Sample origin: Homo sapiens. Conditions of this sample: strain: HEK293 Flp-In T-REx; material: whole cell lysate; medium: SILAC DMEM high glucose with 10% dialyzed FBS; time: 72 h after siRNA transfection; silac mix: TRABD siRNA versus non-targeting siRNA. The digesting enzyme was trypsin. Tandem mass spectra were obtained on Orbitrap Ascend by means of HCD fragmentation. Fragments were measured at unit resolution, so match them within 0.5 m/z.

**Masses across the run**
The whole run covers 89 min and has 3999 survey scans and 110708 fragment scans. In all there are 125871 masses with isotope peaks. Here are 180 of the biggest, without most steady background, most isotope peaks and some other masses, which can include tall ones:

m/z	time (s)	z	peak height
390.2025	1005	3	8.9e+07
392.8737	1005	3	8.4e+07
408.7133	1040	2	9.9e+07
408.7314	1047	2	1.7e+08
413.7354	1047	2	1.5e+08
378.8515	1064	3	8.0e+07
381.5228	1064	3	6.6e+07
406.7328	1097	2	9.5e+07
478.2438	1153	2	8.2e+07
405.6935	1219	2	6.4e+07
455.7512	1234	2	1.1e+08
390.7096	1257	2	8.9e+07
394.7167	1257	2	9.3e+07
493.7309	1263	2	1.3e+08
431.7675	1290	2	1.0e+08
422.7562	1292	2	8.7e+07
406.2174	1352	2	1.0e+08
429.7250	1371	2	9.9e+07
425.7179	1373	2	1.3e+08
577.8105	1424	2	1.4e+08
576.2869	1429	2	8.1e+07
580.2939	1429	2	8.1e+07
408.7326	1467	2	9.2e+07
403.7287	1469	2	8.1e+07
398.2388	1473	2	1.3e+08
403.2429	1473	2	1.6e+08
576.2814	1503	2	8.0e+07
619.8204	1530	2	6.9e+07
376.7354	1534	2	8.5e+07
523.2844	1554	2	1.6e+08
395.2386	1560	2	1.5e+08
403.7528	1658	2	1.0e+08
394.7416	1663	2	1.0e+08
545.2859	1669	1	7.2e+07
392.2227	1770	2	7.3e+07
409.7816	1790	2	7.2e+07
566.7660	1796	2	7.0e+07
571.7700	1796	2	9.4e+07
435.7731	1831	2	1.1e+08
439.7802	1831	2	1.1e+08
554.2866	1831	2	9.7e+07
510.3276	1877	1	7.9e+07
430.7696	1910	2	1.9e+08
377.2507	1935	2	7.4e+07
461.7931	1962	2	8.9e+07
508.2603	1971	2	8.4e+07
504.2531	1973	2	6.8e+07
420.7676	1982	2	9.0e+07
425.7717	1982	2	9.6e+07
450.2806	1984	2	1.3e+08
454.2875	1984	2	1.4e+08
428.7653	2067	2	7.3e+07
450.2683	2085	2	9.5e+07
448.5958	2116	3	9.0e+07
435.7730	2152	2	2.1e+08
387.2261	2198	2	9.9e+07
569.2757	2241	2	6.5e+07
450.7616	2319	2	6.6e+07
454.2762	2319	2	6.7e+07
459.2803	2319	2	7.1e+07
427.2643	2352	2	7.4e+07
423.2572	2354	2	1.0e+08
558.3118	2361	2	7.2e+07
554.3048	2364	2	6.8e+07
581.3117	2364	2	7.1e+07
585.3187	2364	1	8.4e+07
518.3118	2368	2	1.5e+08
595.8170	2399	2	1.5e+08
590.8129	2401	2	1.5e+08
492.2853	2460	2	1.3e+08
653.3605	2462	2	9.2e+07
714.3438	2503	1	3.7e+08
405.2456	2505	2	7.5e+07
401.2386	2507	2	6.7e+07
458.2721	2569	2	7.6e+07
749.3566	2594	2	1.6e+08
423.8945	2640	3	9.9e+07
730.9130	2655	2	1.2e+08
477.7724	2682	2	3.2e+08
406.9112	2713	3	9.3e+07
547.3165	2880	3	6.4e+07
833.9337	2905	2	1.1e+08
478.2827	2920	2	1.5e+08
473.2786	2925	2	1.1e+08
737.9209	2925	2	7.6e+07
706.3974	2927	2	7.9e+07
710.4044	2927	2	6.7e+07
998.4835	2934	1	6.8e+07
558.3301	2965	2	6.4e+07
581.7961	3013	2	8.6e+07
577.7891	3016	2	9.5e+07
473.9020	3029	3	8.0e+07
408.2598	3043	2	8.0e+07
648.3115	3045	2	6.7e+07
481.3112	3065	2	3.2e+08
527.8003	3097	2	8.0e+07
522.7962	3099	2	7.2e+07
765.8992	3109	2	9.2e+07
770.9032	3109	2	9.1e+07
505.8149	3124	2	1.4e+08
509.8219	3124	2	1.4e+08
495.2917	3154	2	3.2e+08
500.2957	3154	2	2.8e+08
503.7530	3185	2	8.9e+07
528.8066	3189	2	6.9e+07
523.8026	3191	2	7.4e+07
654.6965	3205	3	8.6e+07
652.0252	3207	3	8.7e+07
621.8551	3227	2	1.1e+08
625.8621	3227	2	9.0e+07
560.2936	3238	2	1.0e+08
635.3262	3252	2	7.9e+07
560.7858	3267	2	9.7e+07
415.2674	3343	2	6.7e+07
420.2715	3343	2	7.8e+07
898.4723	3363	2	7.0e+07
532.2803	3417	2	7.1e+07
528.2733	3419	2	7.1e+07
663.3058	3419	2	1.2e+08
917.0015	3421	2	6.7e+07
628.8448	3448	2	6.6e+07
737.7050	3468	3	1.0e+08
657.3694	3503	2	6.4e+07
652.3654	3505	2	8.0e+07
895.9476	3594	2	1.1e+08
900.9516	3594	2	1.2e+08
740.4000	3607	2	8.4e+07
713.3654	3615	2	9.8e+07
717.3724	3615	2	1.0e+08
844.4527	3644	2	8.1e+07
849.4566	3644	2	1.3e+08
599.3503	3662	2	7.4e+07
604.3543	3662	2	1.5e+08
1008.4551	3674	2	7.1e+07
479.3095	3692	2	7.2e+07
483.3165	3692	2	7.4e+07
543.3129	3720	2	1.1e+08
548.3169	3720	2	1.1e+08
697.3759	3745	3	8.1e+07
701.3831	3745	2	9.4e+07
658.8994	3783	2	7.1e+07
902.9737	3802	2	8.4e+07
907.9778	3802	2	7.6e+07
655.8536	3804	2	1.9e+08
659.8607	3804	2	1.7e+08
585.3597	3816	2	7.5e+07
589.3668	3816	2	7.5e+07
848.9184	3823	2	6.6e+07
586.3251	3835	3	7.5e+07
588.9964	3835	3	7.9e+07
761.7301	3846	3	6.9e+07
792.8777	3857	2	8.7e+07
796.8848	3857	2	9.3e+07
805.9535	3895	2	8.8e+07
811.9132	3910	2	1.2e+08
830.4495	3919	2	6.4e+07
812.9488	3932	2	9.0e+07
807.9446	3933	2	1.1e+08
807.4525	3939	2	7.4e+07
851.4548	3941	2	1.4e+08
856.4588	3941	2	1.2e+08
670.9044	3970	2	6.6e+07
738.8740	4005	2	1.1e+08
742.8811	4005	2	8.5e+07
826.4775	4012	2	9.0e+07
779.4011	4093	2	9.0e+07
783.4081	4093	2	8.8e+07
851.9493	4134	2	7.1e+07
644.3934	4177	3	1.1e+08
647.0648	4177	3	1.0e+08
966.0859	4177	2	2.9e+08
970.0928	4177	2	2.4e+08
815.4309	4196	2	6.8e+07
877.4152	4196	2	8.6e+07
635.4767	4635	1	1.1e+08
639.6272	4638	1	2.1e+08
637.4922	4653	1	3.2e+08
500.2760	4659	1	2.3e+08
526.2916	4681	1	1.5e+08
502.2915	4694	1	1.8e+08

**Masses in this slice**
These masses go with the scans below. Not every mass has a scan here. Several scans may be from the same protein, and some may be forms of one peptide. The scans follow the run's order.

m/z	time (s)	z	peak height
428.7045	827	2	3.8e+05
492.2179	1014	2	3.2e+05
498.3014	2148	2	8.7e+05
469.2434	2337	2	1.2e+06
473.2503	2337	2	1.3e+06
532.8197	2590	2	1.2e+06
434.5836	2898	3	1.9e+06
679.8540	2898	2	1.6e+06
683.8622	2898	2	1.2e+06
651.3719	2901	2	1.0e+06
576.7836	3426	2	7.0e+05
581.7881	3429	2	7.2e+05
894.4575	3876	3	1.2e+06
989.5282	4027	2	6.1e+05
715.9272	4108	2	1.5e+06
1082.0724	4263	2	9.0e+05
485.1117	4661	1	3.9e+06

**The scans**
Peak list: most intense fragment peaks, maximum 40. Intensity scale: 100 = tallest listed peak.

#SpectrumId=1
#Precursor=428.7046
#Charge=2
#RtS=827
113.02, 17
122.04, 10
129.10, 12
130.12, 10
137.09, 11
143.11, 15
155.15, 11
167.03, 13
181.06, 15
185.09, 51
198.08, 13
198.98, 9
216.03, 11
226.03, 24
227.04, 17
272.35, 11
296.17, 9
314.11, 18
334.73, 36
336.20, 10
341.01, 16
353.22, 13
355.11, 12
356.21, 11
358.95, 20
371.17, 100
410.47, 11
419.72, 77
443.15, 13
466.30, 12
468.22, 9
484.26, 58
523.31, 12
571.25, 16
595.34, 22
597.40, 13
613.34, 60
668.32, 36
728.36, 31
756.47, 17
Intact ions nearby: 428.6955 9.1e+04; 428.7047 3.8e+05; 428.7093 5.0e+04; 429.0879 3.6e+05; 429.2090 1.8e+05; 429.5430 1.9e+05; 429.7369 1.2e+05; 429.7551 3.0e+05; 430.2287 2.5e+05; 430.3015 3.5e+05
First choice: QDELGER[Label:13C(6)15N(4)]
Assignment confidence: 99%
Protein: Splicing factor 3B subunit 3 (SF3B3, Q15393)
Matched peaks: y1 (185.09); y2 (314.11); y3 (371.17); y4 (484.26); y5 (613.34); y6 (728.36); y1-18 (167.03); y2-18 (296.17); y4-18 (466.30); y5-18 (595.34); b2-18 (226.03); b3-18 (355.11); b4-18 (468.22); a2 (216.03); p-18^2 (419.72)

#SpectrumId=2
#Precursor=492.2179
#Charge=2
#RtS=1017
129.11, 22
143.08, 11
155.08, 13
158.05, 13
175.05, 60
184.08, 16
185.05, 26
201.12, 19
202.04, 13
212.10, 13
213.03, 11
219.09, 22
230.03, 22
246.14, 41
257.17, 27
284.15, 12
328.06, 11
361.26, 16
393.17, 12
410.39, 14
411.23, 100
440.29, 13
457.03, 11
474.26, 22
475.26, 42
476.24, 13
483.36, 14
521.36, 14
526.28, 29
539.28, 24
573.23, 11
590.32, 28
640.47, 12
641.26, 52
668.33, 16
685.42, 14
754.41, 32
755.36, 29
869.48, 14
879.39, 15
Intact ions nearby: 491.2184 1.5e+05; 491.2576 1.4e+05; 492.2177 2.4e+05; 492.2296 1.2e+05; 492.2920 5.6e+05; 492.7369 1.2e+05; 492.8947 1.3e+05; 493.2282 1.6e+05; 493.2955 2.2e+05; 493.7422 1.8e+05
First choice: NDLDDPER[Label:13C(6)15N(4)]
Assignment confidence: 99%
Protein: Splicing factor 3B subunit 3 (SF3B3, Q15393)
Matched peaks: y1 (185.05); y3 (411.23); y4 (526.28); y5 (641.26); y6 (754.41); y7 (869.48); b2 (230.03); b5 (573.23); y3-18 (393.17); b2-18 (212.10); p-18^2 (483.36)

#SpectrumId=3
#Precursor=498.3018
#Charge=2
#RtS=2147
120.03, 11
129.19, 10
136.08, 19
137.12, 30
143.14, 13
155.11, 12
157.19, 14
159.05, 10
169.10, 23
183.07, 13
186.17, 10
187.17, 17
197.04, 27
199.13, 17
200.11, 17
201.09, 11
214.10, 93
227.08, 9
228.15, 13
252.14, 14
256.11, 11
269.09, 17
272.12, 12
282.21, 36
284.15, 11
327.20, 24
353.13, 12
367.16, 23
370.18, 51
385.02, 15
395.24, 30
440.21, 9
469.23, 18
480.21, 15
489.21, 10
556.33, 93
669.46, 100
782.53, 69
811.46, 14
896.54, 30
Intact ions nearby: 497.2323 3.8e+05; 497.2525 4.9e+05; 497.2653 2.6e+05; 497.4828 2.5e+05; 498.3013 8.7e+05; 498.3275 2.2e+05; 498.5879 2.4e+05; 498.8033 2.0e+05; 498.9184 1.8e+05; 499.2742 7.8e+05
First choice: VNIISVTNK[Label:13C(6)15N(2)]
Assignment confidence: 99%
Protein: Eukaryotic translation initiation factor 2A (EIF2A, Q9BY44)
Matched peaks: y1 (155.11); y2 (269.09); y3 (370.18); y4 (469.23); y5 (556.33); y6 (669.46); y7 (782.53); y8 (896.54); b2 (214.10); b3 (327.20); b4 (440.21); y1-18 (137.12); y2-17 (252.14); b2-17 (197.04); a2 (186.17); p-18^2 (489.21)

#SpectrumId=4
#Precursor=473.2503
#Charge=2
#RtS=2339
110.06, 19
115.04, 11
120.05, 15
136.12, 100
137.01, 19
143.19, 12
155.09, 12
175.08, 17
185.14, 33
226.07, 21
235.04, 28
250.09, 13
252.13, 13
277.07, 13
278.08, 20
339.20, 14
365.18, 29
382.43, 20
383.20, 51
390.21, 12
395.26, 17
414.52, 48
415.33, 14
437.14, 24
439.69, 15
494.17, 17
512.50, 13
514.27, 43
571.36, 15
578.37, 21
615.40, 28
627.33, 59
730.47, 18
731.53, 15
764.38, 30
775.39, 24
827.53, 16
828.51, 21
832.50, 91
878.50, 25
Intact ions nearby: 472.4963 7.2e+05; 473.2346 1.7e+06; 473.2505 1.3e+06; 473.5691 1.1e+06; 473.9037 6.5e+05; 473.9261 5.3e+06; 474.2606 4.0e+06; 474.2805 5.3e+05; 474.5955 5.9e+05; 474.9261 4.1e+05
First choice: LGC[Carbamidomethyl]FEIAK[Label:13C(6)15N(2)]
Assignment confidence: 99%
Protein: Protein O-GlcNAcase (OGA, O60502)
Matched peaks: y1 (155.09); y2 (226.07); y3 (339.20); y5 (615.40); y6 (775.39); y7 (832.50); a2 (143.19); Imm-F (120.05)

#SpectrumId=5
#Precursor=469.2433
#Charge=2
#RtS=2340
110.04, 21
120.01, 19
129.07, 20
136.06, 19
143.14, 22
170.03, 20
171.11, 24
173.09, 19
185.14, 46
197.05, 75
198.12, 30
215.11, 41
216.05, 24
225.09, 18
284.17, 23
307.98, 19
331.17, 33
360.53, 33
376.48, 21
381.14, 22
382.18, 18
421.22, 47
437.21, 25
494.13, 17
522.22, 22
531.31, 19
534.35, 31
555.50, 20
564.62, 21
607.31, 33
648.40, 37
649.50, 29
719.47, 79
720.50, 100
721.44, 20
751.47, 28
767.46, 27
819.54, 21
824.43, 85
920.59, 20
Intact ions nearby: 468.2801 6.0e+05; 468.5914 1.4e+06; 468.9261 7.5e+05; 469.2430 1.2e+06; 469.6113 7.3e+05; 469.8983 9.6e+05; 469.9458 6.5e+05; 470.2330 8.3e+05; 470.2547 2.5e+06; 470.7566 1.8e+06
First choice: LGC[Carbamidomethyl]FEIAK
Assignment confidence: 99%
Protein: Protein O-GlcNAcase (OGA, O60502)
Matched peaks: y6 (767.46); y7 (824.43); b2 (171.11); b6 (720.50); y1-18 (129.07); a2 (143.14); b3 or y3 (331.17); y5 or b5 (607.31); Imm-F (120.01); b6 isotope (721.44)

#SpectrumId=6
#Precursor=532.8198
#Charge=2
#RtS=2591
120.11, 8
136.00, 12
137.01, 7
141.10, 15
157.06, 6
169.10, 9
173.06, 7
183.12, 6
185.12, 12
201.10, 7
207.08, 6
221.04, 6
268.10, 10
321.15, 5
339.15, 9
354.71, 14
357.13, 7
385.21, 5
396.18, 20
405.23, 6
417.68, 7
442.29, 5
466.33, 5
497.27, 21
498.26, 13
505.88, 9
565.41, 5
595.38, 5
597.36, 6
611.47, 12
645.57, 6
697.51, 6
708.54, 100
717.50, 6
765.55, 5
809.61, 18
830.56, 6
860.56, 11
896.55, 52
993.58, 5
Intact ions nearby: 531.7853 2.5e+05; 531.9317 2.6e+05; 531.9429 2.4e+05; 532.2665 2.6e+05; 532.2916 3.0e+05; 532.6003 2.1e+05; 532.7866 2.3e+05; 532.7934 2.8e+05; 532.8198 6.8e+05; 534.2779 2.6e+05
First choice: APSTPLLTVR[Label:13C(6)15N(4)]
Assignment confidence: 99%
Protein: Eukaryotic translation initiation factor 2A (EIF2A, Q9BY44)
Matched peaks: y1 (185.12); y3 (385.21); y5 (611.47); y6 (708.54); y6^2 (354.71); y7 (809.61); y7^2 (405.23); y8 (896.55); y9 (993.58); y9^2 (497.27); b2 (169.10); b4 (357.13); y7-18^2 (396.18); b4-18 (339.15); a2 (141.10)

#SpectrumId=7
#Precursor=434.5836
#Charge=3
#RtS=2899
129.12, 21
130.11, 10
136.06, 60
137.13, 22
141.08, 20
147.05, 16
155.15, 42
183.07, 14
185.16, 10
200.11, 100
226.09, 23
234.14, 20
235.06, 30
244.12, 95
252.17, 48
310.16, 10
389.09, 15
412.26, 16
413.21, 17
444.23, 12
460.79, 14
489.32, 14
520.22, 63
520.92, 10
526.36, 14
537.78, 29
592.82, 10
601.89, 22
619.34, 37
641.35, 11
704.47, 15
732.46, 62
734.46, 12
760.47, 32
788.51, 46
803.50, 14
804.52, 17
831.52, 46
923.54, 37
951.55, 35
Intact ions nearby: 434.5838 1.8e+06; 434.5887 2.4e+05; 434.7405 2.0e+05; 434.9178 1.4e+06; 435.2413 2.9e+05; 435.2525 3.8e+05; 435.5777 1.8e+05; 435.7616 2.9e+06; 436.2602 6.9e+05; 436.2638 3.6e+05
First choice: VYTIR[Label:13C(6)15N(4)]PYFPK[Label:13C(6)15N(2)]
Assignment confidence: 99%
Protein: Protein O-GlcNAcase (OGA, O60502)
Matched peaks: y1 (155.15); y2 (252.17); y3^2 (200.11); y6^2 (413.21); y8^2 (520.22); y9^2 (601.89); y2-18 (234.14); y9-18^2 (592.82); a2 (235.06); Imm-Y (136.06)

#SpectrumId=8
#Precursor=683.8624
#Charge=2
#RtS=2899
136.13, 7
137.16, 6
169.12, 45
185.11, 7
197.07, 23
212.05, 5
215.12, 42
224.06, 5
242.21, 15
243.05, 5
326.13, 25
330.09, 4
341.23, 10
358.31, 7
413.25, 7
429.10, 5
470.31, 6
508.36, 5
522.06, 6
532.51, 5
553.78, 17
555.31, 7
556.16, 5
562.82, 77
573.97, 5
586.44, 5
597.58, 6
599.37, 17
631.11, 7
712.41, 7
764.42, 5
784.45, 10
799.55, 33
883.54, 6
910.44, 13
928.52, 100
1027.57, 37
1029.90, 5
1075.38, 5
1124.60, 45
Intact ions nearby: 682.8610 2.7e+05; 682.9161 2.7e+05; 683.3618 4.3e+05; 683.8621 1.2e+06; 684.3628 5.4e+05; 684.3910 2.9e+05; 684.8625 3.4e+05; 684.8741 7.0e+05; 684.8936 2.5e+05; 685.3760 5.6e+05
First choice: EIPVESIEEVSK[Label:13C(6)15N(2)]
Assignment confidence: 99%
Protein: Protein O-GlcNAcase (OGA, O60502)
Matched peaks: y2 (242.21); y3 (341.23); y4 (470.31); y5 (599.37); y6 (712.41); y7 (799.55); y8 (928.52); y9 (1027.57); y10 (1124.60); y10^2 (562.82); y8-18 (910.44); y10-18^2 (553.78); a2 (215.12)

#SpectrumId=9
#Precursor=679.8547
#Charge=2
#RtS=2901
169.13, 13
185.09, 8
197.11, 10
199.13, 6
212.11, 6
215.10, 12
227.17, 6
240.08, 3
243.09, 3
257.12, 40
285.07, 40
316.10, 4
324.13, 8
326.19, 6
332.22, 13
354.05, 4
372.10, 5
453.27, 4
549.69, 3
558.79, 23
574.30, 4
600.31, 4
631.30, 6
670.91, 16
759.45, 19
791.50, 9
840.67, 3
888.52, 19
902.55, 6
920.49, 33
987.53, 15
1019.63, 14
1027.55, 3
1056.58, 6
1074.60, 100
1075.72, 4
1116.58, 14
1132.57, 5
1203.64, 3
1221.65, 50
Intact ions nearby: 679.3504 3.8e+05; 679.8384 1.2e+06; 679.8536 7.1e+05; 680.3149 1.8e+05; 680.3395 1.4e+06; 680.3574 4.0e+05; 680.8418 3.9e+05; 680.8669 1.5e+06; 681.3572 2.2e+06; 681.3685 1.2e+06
Compared with scan 8, this peptide measures about 8.02 Da lighter. Shifted by that mass, divided by the ion's charge: that scan's y7 to 791.50, y8 to 920.49, y9 to 1019.63, y10 to 1116.58, y10^2 to 558.79.
First choice: EIPVESIEEVSK
Assignment confidence: 90%
Protein: Protein O-GlcNAcase (OGA, O60502)
Matched peaks: y7 (791.50); y8 (920.49); y9 (1019.63); y10 (1116.58); y10^2 (558.79); b2 (243.09); y3-17 (316.10); y5-17 (574.30); y8-18 (902.55); a2 (215.10); p-18^2 (670.91)

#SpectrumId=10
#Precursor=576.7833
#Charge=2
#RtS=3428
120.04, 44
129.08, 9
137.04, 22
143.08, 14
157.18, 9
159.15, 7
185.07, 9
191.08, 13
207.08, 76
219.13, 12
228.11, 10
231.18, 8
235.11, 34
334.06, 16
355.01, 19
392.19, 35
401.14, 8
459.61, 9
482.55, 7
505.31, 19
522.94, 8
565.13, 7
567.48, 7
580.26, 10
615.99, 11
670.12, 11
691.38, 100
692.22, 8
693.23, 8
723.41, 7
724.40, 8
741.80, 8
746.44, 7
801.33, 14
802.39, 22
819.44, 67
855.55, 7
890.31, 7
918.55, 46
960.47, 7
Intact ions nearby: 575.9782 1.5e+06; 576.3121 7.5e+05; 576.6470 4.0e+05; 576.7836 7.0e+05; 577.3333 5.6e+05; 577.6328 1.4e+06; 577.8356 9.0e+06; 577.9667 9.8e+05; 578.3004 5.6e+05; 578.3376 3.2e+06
First choice: SFVQWLGC[Carbamidomethyl]R
Assignment confidence: 99%
Protein: Protein O-GlcNAcase (OGA, O60502)
Matched peaks: y3 (392.19); y4 (505.31); y5 (691.38); y6 (819.44); y7 (918.55); b2 (235.11); y1-18 (157.18); y6-17 (802.39); b8-18 (960.47); a2 (207.08); Imm-F (120.04); Imm-W (159.15); y5 isotope (692.22)

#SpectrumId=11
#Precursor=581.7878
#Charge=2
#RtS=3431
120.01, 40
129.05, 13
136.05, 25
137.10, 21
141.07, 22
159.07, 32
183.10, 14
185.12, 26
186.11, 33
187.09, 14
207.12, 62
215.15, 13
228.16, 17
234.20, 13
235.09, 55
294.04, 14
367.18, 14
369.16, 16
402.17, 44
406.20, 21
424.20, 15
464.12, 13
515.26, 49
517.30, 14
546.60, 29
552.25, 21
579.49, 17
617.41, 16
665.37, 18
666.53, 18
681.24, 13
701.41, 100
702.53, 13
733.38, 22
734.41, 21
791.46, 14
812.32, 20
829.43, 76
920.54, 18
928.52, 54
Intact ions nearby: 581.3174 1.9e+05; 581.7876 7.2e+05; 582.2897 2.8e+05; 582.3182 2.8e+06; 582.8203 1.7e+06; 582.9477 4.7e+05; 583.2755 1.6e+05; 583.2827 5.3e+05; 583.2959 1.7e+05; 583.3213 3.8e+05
Against scan 10, the neutral mass is about 10.01 Da heavier. Shared peaks include scan 10's b2. Shifted by that mass: scan 10's y3 to 402.17, y4 to 515.26, y5 to 701.41, y6 to 829.43, y7 to 928.52.
First choice: SFVQWLGC[Carbamidomethyl]R[Label:13C(6)15N(4)]
Assignment confidence: 99%
Protein: Protein O-GlcNAcase (OGA, O60502)
Matched peaks: y1 (185.12); y3 (402.17); y4 (515.26); y5 (701.41); y6 (829.43); y7 (928.52); b2 (235.09); y6-17 (812.32); a2 (207.12); a6 (733.38); Imm-F (120.01); Imm-W (159.07); y5 isotope (702.53)

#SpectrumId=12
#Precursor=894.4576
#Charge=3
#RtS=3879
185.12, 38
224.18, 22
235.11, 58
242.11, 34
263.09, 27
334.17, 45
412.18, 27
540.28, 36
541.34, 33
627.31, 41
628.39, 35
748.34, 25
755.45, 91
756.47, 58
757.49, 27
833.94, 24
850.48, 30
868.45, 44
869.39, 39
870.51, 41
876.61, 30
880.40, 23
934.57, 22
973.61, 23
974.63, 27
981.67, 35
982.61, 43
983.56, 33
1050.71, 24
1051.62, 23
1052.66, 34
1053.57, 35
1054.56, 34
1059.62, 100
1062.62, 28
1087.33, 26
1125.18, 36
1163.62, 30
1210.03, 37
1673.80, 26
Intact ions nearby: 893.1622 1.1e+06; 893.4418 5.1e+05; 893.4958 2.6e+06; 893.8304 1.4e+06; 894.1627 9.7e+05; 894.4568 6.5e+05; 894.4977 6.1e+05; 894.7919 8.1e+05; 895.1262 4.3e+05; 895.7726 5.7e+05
First choice: YVAVMPPHIGDQPLTGAYTVTLDGR[Label:13C(6)15N(4)]
Assignment confidence: 90%
Protein: Flavin reductase (NADPH) (BLVRB, P30043)
Matched peaks: y1 (185.12); y2 (242.11); y8 (934.57); y10 (1062.62); y11 (1163.62); y16 (1673.80); y20^2 (1059.62); y21^2 (1125.18); y23^2 (1210.03); b2 (263.09); b3 (334.17); y2-18 (224.18); y20-18^2 (1050.71); a2 (235.11)

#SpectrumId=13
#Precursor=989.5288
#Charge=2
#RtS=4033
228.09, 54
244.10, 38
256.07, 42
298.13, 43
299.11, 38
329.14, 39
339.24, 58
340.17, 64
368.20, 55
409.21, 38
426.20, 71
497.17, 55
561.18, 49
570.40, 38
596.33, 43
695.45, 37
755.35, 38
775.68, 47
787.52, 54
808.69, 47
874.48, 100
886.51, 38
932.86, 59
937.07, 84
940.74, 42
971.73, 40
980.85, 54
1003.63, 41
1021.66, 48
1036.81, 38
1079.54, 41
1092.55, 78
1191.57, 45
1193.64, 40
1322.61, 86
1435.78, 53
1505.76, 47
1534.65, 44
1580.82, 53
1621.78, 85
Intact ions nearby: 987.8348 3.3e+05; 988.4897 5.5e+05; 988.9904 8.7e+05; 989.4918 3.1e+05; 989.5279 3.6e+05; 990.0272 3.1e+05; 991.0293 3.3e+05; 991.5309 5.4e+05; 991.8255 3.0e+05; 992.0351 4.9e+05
First choice: [Carbamidomethyl]-LGAVFNQVAFPLQYTPR
Assignment confidence: 35%
Next best: other [65%]
Protein: Splicing factor 3B subunit 3 (SF3B3, Q15393), if the peptide is right
Matched peaks: y7 (874.48); y8 (1021.66); y9 (1092.55); y10 (1191.57); y10^2 (596.33); y13 (1580.82); b2 (228.09); b7 (787.52); b8 (886.51); p-18^2 (980.85)

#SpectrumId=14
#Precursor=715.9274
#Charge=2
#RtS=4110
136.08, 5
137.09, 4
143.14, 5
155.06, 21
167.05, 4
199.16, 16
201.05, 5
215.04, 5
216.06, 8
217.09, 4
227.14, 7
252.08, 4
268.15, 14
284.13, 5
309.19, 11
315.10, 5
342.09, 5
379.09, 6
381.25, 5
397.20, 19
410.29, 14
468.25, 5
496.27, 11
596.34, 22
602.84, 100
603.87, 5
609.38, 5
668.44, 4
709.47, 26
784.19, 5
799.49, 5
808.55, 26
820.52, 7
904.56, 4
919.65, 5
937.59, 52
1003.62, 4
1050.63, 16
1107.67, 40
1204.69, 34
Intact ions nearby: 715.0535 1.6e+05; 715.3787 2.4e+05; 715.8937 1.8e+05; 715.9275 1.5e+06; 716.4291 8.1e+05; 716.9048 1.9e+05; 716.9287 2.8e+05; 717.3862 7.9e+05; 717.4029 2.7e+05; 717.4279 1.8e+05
First choice: LLPGIEVLWTGPK[Label:13C(6)15N(2)]
Assignment confidence: 99%
Protein: Protein O-GlcNAcase (OGA, O60502)
Matched peaks: y1 (155.06); y2 (252.08); y3 (309.19); y4 (410.29); y5 (596.34); y6 (709.47); y7 (808.55); y8 (937.59); y9 (1050.63); y10 (1107.67); y11 (1204.69); y11^2 (602.84); b2 (227.14); b4 (381.25); y8-18 (919.65); b9-18 (1003.62); a2 (199.16)

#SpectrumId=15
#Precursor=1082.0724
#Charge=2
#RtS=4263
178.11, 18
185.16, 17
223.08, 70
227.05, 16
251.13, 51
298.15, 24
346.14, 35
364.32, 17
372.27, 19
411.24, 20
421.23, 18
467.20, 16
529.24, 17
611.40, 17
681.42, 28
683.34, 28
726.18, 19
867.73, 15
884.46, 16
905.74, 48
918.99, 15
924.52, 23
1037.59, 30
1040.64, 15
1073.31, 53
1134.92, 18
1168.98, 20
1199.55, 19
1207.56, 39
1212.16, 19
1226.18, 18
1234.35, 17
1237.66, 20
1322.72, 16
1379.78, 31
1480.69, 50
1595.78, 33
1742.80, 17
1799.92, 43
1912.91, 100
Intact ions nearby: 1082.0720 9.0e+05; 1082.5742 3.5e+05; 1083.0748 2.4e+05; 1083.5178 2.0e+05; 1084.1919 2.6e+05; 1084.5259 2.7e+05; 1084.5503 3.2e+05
First choice: HILGFDTGDAVLNEAAQILR[Label:13C(6)15N(4)]
Assignment confidence: 99%
Protein: RNA transcription, translation and transport factor protein (RTRAF, Q9Y224)
Matched peaks: y1 (185.16); y2 (298.15); y3 (411.24); y6 (681.42); y8 (924.52); y9 (1037.59); y11 (1207.56); y12 (1322.72); y13 (1379.78); y14 (1480.69); y15 (1595.78); y16 (1742.80); y17 (1799.92); y18 (1912.91); b2 (251.13); b3 (364.32); b4 (421.23); b6 (683.34); b3-18 (346.14); b12-18^2 (611.40); a2 (223.08); p-18^2 (1073.31)

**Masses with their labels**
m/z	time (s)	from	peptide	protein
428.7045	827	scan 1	QDELGER[Label:13C(6)15N(4)]	SF3B3
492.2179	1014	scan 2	NDLDDPER[Label:13C(6)15N(4)]	SF3B3
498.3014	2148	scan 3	VNIISVTNK[Label:13C(6)15N(2)]	EIF2A
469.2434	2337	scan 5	LGC[Carbamidomethyl]FEIAK	OGA
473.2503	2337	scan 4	LGC[Carbamidomethyl]FEIAK[Label:13C(6)15N(2)]	OGA
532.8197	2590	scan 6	APSTPLLTVR[Label:13C(6)15N(4)]	EIF2A
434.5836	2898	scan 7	VYTIR[Label:13C(6)15N(4)]PYFPK[Label:13C(6)15N(2)]	OGA
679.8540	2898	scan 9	EIPVESIEEVSK	OGA
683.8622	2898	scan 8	EIPVESIEEVSK[Label:13C(6)15N(2)]	OGA
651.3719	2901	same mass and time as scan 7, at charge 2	VYTIR[Label:13C(6)15N(4)]PYFPK[Label:13C(6)15N(2)]	OGA
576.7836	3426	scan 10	SFVQWLGC[Carbamidomethyl]R	OGA
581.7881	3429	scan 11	SFVQWLGC[Carbamidomethyl]R[Label:13C(6)15N(4)]	OGA
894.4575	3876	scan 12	YVAVMPPHIGDQPLTGAYTVTLDGR[Label:13C(6)15N(4)]	BLVRB
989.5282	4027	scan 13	[Carbamidomethyl]-LGAVFNQVAFPLQYTPR (only a guess)	SF3B3, if the peptide is right
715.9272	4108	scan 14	LLPGIEVLWTGPK[Label:13C(6)15N(2)]	OGA
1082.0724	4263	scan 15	HILGFDTGDAVLNEAAQILR[Label:13C(6)15N(4)]	RTRAF
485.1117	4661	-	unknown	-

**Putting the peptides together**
- Scans 1 and 2: 2 peptides of Splicing factor 3B subunit 3 (SF3B3, Q15393). These scans cover residues 276-283 and 651-657 of its 1217 residues. Scan 13 may belong here too.
- Scans 3 and 6: 2 peptides of Eukaryotic translation initiation factor 2A (EIF2A, Q9BY44). These scans cover residues 2-11 and 59-67 of its 585 residues.
- Scans 4, 5, 7, 8, 9, 10, 11 and 14: 5 peptides of Protein O-GlcNAcase (OGA, O60502). These scans cover residues 241-253, 258-269, 656-664, 714-723 and 894-901 of its 916 residues.